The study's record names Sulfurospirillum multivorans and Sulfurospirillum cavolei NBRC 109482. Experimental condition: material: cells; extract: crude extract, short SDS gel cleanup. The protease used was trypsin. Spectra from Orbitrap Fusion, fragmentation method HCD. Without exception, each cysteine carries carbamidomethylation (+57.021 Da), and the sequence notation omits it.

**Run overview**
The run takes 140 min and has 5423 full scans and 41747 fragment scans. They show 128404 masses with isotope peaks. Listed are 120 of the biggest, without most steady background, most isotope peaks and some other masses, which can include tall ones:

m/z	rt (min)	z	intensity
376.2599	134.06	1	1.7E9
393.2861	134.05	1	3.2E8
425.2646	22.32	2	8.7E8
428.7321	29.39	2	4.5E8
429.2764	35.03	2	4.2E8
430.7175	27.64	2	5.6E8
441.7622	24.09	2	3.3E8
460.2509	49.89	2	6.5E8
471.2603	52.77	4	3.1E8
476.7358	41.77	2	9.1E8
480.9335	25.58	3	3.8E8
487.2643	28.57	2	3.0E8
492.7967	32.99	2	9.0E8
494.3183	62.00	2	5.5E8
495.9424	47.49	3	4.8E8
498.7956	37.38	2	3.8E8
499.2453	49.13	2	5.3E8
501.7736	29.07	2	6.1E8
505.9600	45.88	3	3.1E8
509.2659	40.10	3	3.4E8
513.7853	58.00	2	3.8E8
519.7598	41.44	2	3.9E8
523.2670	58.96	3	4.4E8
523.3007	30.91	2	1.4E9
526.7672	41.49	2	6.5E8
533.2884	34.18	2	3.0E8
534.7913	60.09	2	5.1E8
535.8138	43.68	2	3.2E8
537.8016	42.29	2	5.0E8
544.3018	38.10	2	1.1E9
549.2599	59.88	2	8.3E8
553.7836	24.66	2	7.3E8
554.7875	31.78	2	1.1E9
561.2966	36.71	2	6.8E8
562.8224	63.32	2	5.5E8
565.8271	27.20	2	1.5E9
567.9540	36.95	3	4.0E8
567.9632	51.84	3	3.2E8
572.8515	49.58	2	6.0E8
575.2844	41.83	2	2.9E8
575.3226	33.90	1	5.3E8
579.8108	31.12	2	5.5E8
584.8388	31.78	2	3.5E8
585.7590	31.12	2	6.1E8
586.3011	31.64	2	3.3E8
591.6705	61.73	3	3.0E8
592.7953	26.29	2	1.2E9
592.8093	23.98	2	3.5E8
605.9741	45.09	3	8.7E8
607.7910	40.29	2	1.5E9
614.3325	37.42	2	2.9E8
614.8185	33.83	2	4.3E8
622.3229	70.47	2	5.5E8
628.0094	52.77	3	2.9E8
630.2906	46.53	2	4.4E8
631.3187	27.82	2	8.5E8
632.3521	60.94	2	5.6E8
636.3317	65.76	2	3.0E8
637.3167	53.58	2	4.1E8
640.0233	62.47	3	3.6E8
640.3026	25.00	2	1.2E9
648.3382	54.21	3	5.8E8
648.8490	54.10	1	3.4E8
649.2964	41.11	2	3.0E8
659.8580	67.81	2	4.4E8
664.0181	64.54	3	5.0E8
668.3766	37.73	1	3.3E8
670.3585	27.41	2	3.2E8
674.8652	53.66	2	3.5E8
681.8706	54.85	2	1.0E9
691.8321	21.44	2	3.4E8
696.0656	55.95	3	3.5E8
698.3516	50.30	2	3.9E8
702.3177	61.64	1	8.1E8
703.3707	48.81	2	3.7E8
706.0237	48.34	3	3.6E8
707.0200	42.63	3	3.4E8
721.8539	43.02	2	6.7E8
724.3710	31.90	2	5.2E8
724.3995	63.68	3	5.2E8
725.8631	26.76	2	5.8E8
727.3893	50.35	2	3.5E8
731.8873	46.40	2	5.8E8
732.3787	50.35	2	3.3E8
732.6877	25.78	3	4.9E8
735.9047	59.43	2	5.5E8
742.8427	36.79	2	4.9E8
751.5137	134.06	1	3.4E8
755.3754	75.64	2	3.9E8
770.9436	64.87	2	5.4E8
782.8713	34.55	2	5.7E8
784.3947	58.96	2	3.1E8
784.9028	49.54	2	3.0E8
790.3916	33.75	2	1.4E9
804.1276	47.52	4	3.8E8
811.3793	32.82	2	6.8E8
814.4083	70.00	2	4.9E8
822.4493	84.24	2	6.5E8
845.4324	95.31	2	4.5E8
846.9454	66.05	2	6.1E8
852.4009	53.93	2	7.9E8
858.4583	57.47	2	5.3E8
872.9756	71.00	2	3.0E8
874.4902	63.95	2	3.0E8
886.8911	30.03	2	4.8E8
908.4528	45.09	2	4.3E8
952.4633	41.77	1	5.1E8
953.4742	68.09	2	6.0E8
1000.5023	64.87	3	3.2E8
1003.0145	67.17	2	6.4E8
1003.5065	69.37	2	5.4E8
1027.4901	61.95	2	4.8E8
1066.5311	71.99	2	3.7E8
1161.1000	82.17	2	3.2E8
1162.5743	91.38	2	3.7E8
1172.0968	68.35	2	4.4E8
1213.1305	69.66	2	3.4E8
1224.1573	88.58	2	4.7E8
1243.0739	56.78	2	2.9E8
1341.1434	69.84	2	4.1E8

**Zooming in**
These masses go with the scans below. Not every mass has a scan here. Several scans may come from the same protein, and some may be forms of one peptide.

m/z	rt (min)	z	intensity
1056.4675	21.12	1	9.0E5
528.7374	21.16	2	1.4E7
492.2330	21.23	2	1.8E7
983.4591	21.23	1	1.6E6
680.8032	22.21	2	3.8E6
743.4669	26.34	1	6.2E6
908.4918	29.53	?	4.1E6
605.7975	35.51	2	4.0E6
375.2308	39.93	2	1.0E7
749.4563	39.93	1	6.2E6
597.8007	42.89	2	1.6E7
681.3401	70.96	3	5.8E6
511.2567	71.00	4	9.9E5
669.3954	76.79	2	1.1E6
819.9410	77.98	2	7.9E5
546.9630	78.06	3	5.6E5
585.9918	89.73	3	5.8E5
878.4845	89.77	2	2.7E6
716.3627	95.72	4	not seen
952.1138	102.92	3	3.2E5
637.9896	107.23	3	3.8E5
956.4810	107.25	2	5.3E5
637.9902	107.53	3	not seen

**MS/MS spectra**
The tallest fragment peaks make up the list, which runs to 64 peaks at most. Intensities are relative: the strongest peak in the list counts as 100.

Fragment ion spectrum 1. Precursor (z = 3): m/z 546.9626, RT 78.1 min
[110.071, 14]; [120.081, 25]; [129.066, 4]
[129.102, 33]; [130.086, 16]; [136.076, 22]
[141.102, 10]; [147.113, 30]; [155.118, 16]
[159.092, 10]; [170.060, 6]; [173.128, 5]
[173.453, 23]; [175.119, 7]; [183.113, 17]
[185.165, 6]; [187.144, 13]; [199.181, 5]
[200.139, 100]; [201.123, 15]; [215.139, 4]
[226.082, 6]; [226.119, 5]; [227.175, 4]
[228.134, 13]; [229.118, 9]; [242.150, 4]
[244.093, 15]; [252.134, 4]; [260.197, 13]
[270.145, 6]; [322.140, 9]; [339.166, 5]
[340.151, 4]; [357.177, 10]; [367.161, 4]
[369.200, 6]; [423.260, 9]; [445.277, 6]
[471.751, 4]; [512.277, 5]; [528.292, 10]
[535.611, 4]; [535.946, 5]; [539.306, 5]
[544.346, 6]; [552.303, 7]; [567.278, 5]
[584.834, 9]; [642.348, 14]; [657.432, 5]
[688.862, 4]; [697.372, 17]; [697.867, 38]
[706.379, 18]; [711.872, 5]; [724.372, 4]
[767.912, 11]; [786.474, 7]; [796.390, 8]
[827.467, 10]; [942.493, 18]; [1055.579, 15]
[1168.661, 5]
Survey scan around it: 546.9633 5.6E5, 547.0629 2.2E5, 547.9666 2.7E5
Matched peaks: {"120.081": "immonium F", "129.102": "y1-H2O", "130.086": "y1-NH3", "136.076": "immonium Y", "147.113": "y1", "199.181": "int IL-CO", "200.139": "a2", "201.123": "int DI-CO", "227.175": "int IL", "228.134": "b2", "229.118": "int DI", "242.150": "int IQ", "244.093": "int QD", "260.197": "y2", "339.166": "b3-NH3", "357.177": "int IQD", "423.260": "y3", "471.751": "y7^2+", "528.292": "y8^2+", "552.303": "y4", "567.278": "b5-NH3", "584.834": "y9^2+", "642.348": "y10^2+", "697.372": "y11-H2O^2+", "697.867": "y11-NH3^2+", "706.379": "y11^2+", "827.467": "y6", "942.493": "y7", "1055.579": "y8", "1168.661": "y9"}
Candidates: {"NIQDILDKFEYLK": "99%"}

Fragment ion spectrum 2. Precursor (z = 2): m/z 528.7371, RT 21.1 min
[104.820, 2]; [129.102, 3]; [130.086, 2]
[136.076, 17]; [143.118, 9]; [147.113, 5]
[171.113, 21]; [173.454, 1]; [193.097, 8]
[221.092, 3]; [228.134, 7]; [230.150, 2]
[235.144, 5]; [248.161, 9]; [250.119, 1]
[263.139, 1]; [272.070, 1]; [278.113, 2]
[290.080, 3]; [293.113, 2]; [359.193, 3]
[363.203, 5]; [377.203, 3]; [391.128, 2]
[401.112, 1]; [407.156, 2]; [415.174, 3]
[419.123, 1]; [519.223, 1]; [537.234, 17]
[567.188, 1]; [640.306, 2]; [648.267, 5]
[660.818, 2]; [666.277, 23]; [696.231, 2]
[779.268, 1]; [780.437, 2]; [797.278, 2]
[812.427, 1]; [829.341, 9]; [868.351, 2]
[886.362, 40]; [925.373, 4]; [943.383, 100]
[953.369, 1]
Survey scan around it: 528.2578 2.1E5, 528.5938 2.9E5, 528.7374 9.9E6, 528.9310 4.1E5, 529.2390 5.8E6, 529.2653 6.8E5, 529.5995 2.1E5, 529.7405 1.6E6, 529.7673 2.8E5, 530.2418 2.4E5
Matched peaks: {"129.102": "y1-H2O", "130.086": "y1-NH3", "136.076": "immonium Y", "143.118": "a2", "147.113": "y1", "171.113": "b2", "193.097": "int GY-CO", "221.092": "int GY", "228.134": "b3", "230.150": "y2-H2O", "248.161": "y2", "272.070": "int EC-H2O", "278.113": "int GGY", "290.080": "int EC", "293.113": "int YE", "359.193": "y3-H2O", "377.203": "y3", "391.128": "int CET", "401.112": "int ECE-H2O", "407.156": "int GGYE", "415.174": "y6^2+", "419.123": "int ECE", "519.223": "y4-H2O", "537.234": "y4", "648.267": "y5-H2O", "666.277": "y5", "829.341": "y6", "868.351": "y7-H2O", "886.362": "y7", "925.373": "y8-H2O", "943.383": "y8"}
Candidates: {"LGGYECETK": "99%"}

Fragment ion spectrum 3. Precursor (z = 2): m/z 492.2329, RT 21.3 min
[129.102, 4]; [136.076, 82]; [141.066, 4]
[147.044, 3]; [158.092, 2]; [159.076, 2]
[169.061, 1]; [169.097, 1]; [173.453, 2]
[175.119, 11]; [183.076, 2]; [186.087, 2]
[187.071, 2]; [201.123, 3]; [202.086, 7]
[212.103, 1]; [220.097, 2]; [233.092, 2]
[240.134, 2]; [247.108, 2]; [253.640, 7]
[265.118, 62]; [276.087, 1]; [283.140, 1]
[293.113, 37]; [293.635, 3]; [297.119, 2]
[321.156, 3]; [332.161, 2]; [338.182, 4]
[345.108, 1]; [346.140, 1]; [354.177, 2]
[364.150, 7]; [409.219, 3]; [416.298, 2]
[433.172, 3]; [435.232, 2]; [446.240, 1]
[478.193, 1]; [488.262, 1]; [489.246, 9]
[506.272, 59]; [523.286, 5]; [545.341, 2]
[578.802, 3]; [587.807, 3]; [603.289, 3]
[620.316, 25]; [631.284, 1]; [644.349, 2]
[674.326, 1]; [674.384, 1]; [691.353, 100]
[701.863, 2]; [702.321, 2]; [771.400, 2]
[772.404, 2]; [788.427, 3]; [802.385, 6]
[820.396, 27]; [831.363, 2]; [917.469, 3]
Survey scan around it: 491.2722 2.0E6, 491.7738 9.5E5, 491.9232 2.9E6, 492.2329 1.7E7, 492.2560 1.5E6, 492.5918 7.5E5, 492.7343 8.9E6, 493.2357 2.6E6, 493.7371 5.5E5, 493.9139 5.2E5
Matched peaks: {"136.076": "immonium Y", "158.092": "y1-NH3", "169.097": "int PA", "175.119": "y1", "186.087": "int AN", "212.103": "int NP", "253.640": "y4^2+", "265.118": "a2", "283.140": "int ANP", "293.113": "b2", "321.156": "y2-NH3", "332.161": "int PAY", "338.182": "y2", "346.140": "b3-H2O", "354.177": "int ANPA", "364.150": "b3", "409.219": "y3", "478.193": "b4", "488.262": "y4-H2O", "489.246": "y4-NH3", "506.272": "y4", "603.289": "y5-NH3", "620.316": "y5", "674.326": "y6-NH3", "691.353": "y6", "802.385": "y7-H2O", "820.396": "y7"}
Candidates: {"YEANPAYR": "99%"}
Likely co-fragmented peptide: ADIEKENEELKR [z=3] - b2 187.071, y3 416.298, y4 545.341, y5 674.384, y6 788.427, y7 917.469

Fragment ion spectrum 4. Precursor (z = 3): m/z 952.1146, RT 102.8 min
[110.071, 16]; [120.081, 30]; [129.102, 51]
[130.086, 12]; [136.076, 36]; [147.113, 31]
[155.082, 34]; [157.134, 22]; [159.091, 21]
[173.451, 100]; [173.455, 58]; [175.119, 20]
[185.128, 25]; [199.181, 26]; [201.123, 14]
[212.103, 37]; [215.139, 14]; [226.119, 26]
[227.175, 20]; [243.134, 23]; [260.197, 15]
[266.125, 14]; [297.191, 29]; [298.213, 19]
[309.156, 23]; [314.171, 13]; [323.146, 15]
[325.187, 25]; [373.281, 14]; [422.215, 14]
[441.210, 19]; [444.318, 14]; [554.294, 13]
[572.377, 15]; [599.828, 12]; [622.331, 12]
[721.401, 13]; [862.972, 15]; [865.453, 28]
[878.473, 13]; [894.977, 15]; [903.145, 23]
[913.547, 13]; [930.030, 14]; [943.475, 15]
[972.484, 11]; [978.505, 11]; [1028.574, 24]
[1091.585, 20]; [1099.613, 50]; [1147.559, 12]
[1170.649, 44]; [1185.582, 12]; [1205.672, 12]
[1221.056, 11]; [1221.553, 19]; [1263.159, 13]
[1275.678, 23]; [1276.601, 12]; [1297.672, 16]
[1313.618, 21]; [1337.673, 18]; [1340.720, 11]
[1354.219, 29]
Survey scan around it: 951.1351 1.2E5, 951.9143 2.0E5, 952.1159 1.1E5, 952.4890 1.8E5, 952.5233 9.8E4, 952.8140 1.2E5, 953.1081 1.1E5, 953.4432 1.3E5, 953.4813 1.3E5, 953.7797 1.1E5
Matched peaks: no ion series assigned
Candidates: no reliable match

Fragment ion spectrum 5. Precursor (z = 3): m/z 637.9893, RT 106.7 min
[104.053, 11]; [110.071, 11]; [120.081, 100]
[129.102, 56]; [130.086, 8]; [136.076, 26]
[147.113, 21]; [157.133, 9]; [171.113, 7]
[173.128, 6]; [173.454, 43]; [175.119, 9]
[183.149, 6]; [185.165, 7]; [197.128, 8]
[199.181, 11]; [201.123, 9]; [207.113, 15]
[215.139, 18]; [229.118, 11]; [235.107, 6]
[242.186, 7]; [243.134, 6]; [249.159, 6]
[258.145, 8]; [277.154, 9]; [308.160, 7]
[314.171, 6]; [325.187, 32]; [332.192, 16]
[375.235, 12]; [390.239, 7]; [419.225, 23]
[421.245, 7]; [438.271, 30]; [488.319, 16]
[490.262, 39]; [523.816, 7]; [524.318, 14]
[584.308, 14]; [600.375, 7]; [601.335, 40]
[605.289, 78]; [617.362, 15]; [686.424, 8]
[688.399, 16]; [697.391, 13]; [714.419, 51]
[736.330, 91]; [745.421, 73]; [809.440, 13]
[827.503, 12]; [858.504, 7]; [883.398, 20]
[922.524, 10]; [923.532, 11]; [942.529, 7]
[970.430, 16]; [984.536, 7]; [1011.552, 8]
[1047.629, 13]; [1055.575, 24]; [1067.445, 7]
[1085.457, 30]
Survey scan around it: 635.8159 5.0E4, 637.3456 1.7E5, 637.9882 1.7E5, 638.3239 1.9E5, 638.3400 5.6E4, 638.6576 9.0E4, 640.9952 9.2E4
Matched peaks: {"104.053": "immonium M", "120.081": "immonium F", "129.102": "y1-H2O", "130.086": "y1-NH3", "136.076": "immonium Y", "147.113": "y1", "201.123": "int ID-CO", "207.113": "int SF-CO", "229.118": "int ID", "235.107": "int SF", "249.159": "int IY-CO", "258.145": "y2-NH3", "277.154": "int IY", "308.160": "b3-NH3", "325.187": "b3", "332.192": "y3", "390.239": "int IIY", "419.225": "y4", "421.245": "b4-NH3", "438.271": "b4", "490.262": "y5", "584.308": "b5-NH3", "600.375": "int PIIYL", "601.335": "b5", "605.289": "y6", "686.424": "a6", "697.391": "b6-NH3", "714.419": "b6", "736.330": "y7", "827.503": "b7", "883.398": "y8", "942.529": "b8", "970.430": "y9", "1011.552": "b9-H2O", "1067.445": "y10-H2O", "1085.457": "y10"}
Candidates: {"NPIIYLIDSFMDASGQK": "99%"}

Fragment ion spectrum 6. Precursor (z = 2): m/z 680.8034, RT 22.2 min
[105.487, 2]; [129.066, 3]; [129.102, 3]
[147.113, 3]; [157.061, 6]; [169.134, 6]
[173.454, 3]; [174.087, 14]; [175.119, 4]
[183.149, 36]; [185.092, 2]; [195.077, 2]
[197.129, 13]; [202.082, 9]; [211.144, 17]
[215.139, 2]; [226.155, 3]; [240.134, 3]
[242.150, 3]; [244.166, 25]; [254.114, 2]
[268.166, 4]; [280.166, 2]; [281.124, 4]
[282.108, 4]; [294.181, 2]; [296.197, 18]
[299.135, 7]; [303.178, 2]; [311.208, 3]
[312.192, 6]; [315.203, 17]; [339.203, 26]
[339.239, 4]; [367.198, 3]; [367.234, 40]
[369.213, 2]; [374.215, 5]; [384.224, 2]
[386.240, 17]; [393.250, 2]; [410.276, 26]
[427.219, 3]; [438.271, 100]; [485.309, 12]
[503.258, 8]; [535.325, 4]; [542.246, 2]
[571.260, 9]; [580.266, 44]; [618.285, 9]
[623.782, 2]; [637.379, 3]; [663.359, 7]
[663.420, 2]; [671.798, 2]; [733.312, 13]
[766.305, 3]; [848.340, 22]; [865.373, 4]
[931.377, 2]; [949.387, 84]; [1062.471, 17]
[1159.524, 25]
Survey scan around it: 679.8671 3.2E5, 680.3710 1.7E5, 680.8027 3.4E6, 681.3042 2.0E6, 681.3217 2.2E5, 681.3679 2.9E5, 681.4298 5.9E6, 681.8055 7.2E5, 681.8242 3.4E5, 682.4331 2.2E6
Matched peaks: {"174.087": "a2", "175.119": "y1", "202.082": "b2", "281.124": "b3-H2O", "282.108": "b3-NH3", "294.181": "int PIT-H2O", "299.135": "b3", "303.178": "y2", "312.192": "int PIT", "374.215": "y3", "427.219": "int PITD", "503.258": "y4", "542.246": "int PITDD", "571.260": "y10-H2O^2+", "580.266": "y10^2+", "618.285": "y5", "623.782": "y11^2+", "671.798": "parent-H2O^2+", "733.312": "y6", "848.340": "y7", "931.377": "y8-H2O", "949.387": "y8", "1062.471": "y9", "1159.524": "y10"}
Candidates: {"NSPITDDDEAQR": "99%"}

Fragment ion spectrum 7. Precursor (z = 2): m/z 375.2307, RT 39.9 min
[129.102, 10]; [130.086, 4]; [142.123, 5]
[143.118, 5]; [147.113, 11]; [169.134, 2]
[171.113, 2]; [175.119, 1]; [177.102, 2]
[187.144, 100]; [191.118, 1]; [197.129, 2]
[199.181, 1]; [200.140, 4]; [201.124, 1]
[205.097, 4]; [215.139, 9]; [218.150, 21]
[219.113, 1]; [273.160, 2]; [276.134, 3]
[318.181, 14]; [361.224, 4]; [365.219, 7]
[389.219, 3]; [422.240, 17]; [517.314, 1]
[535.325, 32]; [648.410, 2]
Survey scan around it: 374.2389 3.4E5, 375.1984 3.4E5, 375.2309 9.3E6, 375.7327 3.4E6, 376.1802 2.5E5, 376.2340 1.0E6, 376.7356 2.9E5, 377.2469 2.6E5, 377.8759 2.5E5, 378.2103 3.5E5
Matched peaks: {"129.102": "y1-H2O", "130.086": "y1-NH3", "143.118": "int LG-CO", "147.113": "y1", "171.113": "int LG", "177.102": "int GF-CO", "187.144": "a2", "191.118": "int FA-CO", "197.129": "b2-H2O", "200.140": "y2-H2O", "201.124": "y2-NH3", "205.097": "int GF", "215.139": "b2", "218.150": "y2", "219.113": "int FA", "276.134": "int GFA", "318.181": "int LGF", "365.219": "y3", "389.219": "int LGFA", "422.240": "y4", "535.325": "y5", "648.410": "y6"}
Candidates: {"TILGFAK": "99%"}

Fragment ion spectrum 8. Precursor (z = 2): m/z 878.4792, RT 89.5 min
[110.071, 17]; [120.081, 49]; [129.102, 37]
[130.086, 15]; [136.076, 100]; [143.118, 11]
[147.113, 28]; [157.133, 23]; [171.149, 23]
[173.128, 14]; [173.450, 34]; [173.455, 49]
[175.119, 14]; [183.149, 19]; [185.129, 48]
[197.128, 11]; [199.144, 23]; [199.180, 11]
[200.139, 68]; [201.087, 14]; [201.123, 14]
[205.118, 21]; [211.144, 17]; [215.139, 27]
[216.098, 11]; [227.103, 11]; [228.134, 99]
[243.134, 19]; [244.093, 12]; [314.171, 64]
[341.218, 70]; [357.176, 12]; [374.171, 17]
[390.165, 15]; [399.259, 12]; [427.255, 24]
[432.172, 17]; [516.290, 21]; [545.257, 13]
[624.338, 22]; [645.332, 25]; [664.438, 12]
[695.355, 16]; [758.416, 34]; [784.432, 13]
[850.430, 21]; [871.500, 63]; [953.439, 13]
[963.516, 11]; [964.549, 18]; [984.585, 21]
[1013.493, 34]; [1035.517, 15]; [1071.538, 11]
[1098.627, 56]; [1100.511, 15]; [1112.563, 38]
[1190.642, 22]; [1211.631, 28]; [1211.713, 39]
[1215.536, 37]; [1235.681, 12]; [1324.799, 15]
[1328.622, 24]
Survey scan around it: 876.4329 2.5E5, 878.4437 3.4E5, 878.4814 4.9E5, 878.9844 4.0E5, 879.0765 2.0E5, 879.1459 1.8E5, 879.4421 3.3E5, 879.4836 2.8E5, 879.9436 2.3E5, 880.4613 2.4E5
Matched peaks: {"175.119": "y1", "341.218": "int LLN", "357.176": "int NEL", "432.172": "b4", "516.290": "y4", "545.257": "b5", "645.332": "y5", "758.416": "y6", "871.500": "y7", "984.585": "y8", "1098.627": "y9", "1211.713": "y10", "1324.799": "y11"}
Candidates: {"TSNELLNILLENINR": "90%"}

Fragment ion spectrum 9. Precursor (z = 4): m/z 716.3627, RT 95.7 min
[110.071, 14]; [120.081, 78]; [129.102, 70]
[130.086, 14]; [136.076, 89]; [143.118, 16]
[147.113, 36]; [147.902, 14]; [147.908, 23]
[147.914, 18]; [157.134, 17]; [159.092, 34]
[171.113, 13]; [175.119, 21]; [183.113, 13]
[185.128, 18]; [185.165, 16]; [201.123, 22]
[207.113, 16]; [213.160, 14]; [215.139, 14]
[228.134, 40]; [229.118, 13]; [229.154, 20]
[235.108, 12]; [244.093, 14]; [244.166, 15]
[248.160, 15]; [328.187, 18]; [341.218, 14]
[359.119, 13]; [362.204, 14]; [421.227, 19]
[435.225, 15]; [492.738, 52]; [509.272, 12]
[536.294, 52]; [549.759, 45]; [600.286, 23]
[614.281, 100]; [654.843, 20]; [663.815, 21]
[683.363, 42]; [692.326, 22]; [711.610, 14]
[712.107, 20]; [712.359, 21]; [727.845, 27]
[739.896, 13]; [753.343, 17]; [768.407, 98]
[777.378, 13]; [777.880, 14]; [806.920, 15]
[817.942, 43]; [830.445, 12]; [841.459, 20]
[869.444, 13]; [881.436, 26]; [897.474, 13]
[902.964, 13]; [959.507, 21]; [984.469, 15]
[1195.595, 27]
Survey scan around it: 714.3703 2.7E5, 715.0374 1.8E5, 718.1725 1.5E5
Matched peaks: {"110.071": "immonium H", "120.081": "immonium F", "129.102": "y1-H2O", "130.086": "y1-NH3", "143.118": "int AV-CO", "147.113": "y1", "159.092": "immonium W", "171.113": "int AV", "183.113": "int SI-H2O", "185.165": "int VI-CO", "201.123": "int SI", "213.160": "int VI", "228.134": "int IN", "229.118": "int EV", "244.093": "int NE", "248.160": "y2", "341.218": "int GAVI", "359.119": "int DNE", "362.204": "y3", "435.225": "b6^2+", "492.738": "b7^2+", "509.272": "y4", "536.294": "b4", "549.759": "b8^2+", "614.281": "b9^2+", "654.843": "y11^2+", "663.815": "b10^2+", "683.363": "b5", "692.326": "b11^2+", "711.610": "parent-H2O^4+", "727.845": "b12^2+", "739.896": "y13^2+", "753.343": "y6", "768.407": "y14^2+", "777.378": "b13^2+", "777.880": "b13^2+ iso1", "817.942": "y15^2+", "869.444": "b6", "881.436": "y7", "984.469": "b7", "1195.595": "y10"}
Candidates: {"LREHFWDNEVGAVINSIKDEFNTK selected as M+1": "99%"}

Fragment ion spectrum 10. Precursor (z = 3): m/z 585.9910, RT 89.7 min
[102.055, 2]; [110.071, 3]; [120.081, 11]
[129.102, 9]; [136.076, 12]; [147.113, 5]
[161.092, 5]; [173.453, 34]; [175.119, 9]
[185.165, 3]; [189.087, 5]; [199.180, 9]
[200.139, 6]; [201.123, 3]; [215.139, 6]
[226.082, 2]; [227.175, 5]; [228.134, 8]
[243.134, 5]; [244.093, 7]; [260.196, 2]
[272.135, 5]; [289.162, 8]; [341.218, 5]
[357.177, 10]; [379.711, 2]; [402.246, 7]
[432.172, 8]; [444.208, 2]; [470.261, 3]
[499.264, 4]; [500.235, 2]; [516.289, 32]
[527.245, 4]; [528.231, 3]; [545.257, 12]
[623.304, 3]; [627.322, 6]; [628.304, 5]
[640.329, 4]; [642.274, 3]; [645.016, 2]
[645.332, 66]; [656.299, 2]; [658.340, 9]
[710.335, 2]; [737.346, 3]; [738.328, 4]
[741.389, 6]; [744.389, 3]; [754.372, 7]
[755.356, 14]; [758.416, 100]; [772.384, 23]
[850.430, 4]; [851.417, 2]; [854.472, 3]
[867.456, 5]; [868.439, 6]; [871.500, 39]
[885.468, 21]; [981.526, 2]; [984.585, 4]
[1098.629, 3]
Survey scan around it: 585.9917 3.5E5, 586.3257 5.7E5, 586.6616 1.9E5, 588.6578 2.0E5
The same neutral mass as scan 8, in a different charge state and at about the same time. Shared peaks include scan 8's b5, y1, y4, y5, y6, y7, y8 and y9.
Matched peaks: {"102.055": "immonium E", "161.092": "a2", "175.119": "y1", "189.087": "b2", "199.180": "int LL-CO", "200.139": "int LN-CO", "215.139": "int EL-CO", "226.082": "int NE-H2O", "227.175": "int LL", "228.134": "int LN", "243.134": "int EL", "244.093": "int NE", "272.135": "y2-NH3", "289.162": "y2", "341.218": "int LLN", "357.177": "int NEL", "379.711": "y6^2+", "402.246": "y3", "432.172": "b4", "444.208": "int SNEL", "470.261": "int NELL", "499.264": "y4-NH3", "516.289": "y4", "527.245": "b5-H2O", "528.231": "b5-NH3", "545.257": "b5", "627.322": "y5-H2O", "628.304": "y5-NH3", "640.329": "b6-H2O", "645.332": "y5", "658.340": "b6", "741.389": "y6-NH3", "744.389": "a7", "754.372": "b7-H2O", "755.356": "b7-NH3", "758.416": "y6", "772.384": "b7", "854.472": "y7-NH3", "867.456": "b8-H2O", "868.439": "b8-NH3", "871.500": "y7", "885.468": "b8", "981.526": "b9-NH3", "984.585": "y8", "1098.629": "y9"}
Candidates: {"TSNELLNILLENINR": "99%"}

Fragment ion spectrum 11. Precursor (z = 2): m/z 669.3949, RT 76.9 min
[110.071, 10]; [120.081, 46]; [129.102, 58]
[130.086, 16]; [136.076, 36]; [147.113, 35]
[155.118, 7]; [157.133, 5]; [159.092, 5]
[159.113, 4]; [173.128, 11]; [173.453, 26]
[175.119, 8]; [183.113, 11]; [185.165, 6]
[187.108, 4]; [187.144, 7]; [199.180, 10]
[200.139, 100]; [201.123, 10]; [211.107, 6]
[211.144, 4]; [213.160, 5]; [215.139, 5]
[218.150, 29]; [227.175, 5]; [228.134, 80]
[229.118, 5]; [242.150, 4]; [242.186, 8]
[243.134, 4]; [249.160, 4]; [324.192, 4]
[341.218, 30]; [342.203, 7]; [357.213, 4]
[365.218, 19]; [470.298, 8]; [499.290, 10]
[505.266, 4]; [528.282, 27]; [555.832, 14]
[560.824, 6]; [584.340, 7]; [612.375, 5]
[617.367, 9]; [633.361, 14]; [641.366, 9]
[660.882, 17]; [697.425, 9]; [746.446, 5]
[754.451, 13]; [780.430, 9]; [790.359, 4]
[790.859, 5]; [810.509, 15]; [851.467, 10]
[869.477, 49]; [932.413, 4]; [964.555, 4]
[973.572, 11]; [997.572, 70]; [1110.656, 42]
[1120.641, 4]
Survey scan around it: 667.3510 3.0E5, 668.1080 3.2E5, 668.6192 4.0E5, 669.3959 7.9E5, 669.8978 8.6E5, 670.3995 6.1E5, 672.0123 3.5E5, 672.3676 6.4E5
Matched peaks: {"120.081": "immonium F", "129.102": "y1-H2O", "130.086": "y1-NH3", "136.076": "immonium Y", "147.113": "y1", "199.180": "int LI-CO", "200.139": "a2", "201.123": "y2-NH3", "211.107": "b2-NH3", "218.150": "y2", "227.175": "int LI", "228.134": "b2", "229.118": "int DL", "242.186": "int IK", "324.192": "b3-NH3", "341.218": "b3", "342.203": "int DLI", "357.213": "int IKD", "365.218": "y3", "470.298": "int LIKD", "499.290": "y8^2+", "505.266": "int DLIY", "528.282": "y4", "555.832": "y9^2+", "560.824": "b9^2+", "584.340": "b5", "612.375": "y10^2+", "641.366": "y5", "660.882": "parent-NH3^2+", "697.425": "b6", "754.451": "y6", "810.509": "b7", "851.467": "y7-H2O", "869.477": "y7", "973.572": "b8", "997.572": "y8", "1110.656": "y9", "1120.641": "b9"}
Candidates: {"NLIKDLIYFAK": "99%"}

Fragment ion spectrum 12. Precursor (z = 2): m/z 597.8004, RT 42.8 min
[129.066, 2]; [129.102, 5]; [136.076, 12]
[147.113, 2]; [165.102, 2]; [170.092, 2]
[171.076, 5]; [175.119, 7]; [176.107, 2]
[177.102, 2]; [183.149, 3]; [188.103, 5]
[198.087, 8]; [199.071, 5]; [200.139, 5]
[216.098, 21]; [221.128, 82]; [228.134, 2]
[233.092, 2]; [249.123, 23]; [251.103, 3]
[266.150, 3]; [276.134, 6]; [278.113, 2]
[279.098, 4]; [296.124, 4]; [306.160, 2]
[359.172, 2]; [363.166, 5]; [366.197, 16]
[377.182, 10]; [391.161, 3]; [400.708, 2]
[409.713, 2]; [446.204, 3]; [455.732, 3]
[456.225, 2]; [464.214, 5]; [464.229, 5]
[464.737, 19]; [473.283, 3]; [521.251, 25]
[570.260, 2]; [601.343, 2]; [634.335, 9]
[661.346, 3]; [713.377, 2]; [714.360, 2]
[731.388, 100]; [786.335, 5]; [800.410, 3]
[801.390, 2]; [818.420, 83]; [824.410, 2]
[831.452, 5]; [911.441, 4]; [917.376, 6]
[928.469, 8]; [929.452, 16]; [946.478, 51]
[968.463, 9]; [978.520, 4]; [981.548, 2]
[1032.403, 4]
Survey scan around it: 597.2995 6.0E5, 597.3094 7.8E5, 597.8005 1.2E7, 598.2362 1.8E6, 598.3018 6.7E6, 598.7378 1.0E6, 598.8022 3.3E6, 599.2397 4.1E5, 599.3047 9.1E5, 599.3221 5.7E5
Matched peaks: {"175.119": "y1", "188.103": "int QS-CO", "198.087": "int QS-H2O", "216.098": "int QS", "221.128": "a2", "249.123": "b2", "276.134": "int FQ", "306.160": "y2", "359.172": "b3-H2O", "363.166": "int FQS", "366.197": "y7^2+", "377.182": "b3", "400.708": "y8-H2O^2+", "409.713": "y8^2+", "446.204": "b4-H2O", "464.214": "b4", "464.229": "y4", "464.737": "y9-H2O^2+", "521.251": "y5", "634.335": "y6", "713.377": "y7-H2O", "731.388": "y7", "800.410": "y8-H2O", "801.390": "y8-NH3", "818.420": "y8", "928.469": "y9-H2O", "929.452": "y9-NH3", "946.478": "y9"}
Candidates: {"TFQSPLGGTMR": "99%"}
Likely co-fragmented peptide: NLGSYGMNAIR [z=2] - b2 228.134, y4 473.283, y6 661.346, y7 824.410, y8 911.441, y9 968.463

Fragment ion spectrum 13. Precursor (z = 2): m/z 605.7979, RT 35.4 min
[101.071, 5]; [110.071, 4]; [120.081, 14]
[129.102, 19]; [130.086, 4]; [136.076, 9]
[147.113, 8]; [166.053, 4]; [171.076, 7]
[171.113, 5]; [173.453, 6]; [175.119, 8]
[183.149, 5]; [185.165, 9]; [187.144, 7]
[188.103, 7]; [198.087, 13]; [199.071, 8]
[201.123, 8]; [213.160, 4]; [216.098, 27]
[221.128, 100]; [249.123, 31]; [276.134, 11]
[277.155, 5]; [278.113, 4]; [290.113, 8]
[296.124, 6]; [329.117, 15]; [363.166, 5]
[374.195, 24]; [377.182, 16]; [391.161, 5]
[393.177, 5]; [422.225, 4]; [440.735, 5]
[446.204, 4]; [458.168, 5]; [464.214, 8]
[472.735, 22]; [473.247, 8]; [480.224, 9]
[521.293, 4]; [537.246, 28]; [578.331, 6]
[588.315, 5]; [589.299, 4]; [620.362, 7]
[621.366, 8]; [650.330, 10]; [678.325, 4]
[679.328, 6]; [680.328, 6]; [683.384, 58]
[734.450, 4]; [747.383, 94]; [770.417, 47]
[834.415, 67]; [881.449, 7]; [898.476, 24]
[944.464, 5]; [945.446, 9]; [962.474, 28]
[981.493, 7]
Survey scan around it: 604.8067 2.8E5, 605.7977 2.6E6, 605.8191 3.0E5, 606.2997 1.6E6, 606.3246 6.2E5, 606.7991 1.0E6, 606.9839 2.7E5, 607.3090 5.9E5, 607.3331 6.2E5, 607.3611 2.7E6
Against scan 12, the neutral mass is about 16.00 Da heavier. Shared peaks include scan 12's b2, b3, b4 and y1. Shifted by that mass, divided by the ion's charge: that scan's y4 to 480.224, y5 to 537.246, y6 to 650.330, y7 to 747.383, y7^2+ to 374.195.
Matched peaks: {"101.071": "immonium Q", "120.081": "immonium F", "171.113": "int LG", "175.119": "y1", "188.103": "int QS-CO", "198.087": "int QS-H2O", "216.098": "int QS", "221.128": "a2", "249.123": "b2", "276.134": "int FQ", "363.166": "int FQS", "374.195": "y7^2+", "377.182": "b3", "446.204": "b4-H2O", "464.214": "b4", "472.735": "y9-H2O^2+", "473.247": "y5-CH4SO", "480.224": "y4", "537.246": "y5", "650.330": "y6", "683.384": "y7-CH4SO", "747.383": "y7", "770.417": "y8-CH4SO", "834.415": "y8", "898.476": "y9-CH4SO", "944.464": "y9-H2O", "945.446": "y9-NH3", "962.474": "y9"}
Candidates: {"TFQSPLGGTM(ox)R": "99%"}

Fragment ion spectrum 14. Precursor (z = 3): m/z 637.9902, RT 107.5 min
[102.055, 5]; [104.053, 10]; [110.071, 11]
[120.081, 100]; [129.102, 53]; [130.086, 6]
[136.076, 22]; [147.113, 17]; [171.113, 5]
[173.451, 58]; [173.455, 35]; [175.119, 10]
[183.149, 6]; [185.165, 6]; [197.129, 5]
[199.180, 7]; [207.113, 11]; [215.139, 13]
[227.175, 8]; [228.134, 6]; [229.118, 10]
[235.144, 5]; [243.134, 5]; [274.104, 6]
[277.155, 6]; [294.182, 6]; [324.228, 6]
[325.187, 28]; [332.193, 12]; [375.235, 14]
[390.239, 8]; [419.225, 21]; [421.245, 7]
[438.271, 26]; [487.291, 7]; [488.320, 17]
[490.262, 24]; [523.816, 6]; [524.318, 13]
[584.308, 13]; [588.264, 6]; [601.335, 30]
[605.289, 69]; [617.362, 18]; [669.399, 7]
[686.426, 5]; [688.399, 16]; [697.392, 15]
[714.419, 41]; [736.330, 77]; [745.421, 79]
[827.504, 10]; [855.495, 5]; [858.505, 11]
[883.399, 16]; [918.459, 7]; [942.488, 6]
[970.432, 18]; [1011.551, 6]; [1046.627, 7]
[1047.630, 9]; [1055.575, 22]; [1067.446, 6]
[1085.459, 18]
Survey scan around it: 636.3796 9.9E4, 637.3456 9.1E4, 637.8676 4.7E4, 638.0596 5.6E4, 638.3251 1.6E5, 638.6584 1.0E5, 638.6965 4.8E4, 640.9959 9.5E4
Same precursor as scan 5. The peaks in common include that scan's y3, y4, y5, y6, y7, y8, y9 and y10.
Matched peaks: {"104.053": "immonium M", "120.081": "immonium F", "129.102": "y1-H2O", "130.086": "y1-NH3", "136.076": "immonium Y", "147.113": "y1", "199.180": "int II-CO", "227.175": "int II", "229.118": "int ID", "274.104": "int DAS", "277.155": "int IY", "324.228": "int PII", "325.187": "b3", "332.193": "y3", "390.239": "int IIY", "419.225": "y4", "421.245": "b4-NH3", "438.271": "b4", "487.291": "int PIIY", "490.262": "y5", "584.308": "b5-NH3", "588.264": "y6-NH3", "601.335": "b5", "605.289": "y6", "686.426": "a6", "697.392": "b6-NH3", "714.419": "b6", "736.330": "y7", "827.504": "b7", "883.399": "y8", "970.432": "y9", "1011.551": "b9-H2O", "1067.446": "y10-H2O", "1085.459": "y10"}
Candidates: {"NPIIYLIDSFMDASGQK": "99%"}
Likely co-fragmented peptide: IKLNLTGDEAIGAEIVTR [z=3] - y1 175.119, y3 375.235, y4 488.320, y5 617.362, y6 688.399, y7 745.421, b8 855.495, y8 858.505, b10 1055.575

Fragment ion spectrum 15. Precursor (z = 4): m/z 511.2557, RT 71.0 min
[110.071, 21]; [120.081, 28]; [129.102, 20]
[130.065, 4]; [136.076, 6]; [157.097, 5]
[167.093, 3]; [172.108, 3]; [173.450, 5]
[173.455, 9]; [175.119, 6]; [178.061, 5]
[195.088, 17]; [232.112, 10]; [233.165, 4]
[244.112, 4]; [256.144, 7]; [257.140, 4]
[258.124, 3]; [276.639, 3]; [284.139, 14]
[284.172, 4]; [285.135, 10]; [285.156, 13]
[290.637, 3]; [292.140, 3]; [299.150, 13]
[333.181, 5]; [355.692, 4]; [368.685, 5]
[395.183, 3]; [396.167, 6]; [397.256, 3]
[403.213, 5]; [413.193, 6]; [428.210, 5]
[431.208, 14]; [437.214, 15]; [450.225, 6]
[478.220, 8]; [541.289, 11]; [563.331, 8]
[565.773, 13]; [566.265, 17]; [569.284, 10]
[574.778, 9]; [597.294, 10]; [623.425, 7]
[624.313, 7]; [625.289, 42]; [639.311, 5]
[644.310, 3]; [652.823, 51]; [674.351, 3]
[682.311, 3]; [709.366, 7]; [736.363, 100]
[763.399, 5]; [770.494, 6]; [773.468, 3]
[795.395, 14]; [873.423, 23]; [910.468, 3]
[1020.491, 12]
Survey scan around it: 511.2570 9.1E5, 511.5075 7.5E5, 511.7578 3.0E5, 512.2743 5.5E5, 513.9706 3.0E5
Matched peaks: {"110.071": "immonium H", "120.081": "immonium F", "129.102": "int GV-CO", "157.097": "int GV", "167.093": "a2", "175.119": "y1", "195.088": "b2", "256.144": "int PW-CO", "257.140": "int FH-CO", "284.139": "int PW", "285.135": "int FH", "285.156": "int GVQ", "292.140": "b3", "368.685": "y6^2+", "413.193": "int QFH", "428.210": "y7-H2O^2+", "431.208": "int PWF", "437.214": "y7^2+", "450.225": "a4", "478.220": "b4", "565.773": "y9-H2O^2+", "566.265": "y9-NH3^2+", "574.778": "y9^2+", "597.294": "a5", "624.313": "y10^2+", "625.289": "b5", "639.311": "y5", "644.310": "y11-NH3^2+", "652.823": "y11^2+", "709.366": "y12^2+", "736.363": "y6", "795.395": "b7", "873.423": "y7", "1020.491": "y8"}
Candidates: {"GHPWFLGVQFHPEFTSR": "99%"}
Likely co-fragmented peptide: KSFLDTAFLLLHK [z=3] - y2 284.172, y3 397.256, y5 623.425, b7 763.399, y6 770.494, b8 910.468

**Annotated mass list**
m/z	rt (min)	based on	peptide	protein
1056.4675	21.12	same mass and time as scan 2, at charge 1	LGGYECETK	pyrG
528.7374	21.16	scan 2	LGGYECETK	pyrG
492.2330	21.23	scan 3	YEANPAYR	pyrG
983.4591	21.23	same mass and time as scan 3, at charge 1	YEANPAYR	pyrG
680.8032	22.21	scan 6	NSPITDDDEAQR	ATPase domain-containing protein (A0AA86AND3)
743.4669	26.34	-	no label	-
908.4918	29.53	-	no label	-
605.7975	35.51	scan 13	TFQSPLGGTM(ox)R	pyrG
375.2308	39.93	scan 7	TILGFAK	pyrG
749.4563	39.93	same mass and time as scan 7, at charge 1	TILGFAK	pyrG
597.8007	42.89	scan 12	TFQSPLGGTMR	pyrG
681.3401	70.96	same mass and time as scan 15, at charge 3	GHPWFLGVQFHPEFTSR	pyrG
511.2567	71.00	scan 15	GHPWFLGVQFHPEFTSR	pyrG
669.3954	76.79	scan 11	NLIKDLIYFAK	ATPase domain-containing protein (A0AA86AND3)
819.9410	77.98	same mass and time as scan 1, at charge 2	NIQDILDKFEYLK	ATPase domain-containing protein (A0AA86AND3)
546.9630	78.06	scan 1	NIQDILDKFEYLK	ATPase domain-containing protein (A0AA86AND3)
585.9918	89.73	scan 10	TSNELLNILLENINR	ATPase domain-containing protein (A0AA86AND3)
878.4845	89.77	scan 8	TSNELLNILLENINR	ATPase domain-containing protein (A0AA86AND3)
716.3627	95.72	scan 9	LREHFWDNEVGAVINSIKDEFNTK selected as M+1	ATPase domain-containing protein (A0AA86AND3)
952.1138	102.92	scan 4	no label	-
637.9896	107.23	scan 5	NPIIYLIDSFMDASGQK	pyrG
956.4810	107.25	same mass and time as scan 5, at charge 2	NPIIYLIDSFMDASGQK	pyrG
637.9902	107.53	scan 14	NPIIYLIDSFMDASGQK	pyrG

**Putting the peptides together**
- Scans 1, 6, 8, 9, 10 and 11: 5 peptides of ATPase domain-containing protein (SMUL_2221, A0AA86AND3). These scans cover residues 266-289, 317-329, 347-361, 427-437 and 518-529 of its 579 residues.
- Scans 2, 3, 5, 7, 12, 13, 14 and 15: 6 peptides of CTP synthase (pyrG, A0AA86E141). These scans cover residues 414-430, 434-453, 476-483, 508-524 and 531-537 of its 546 residues.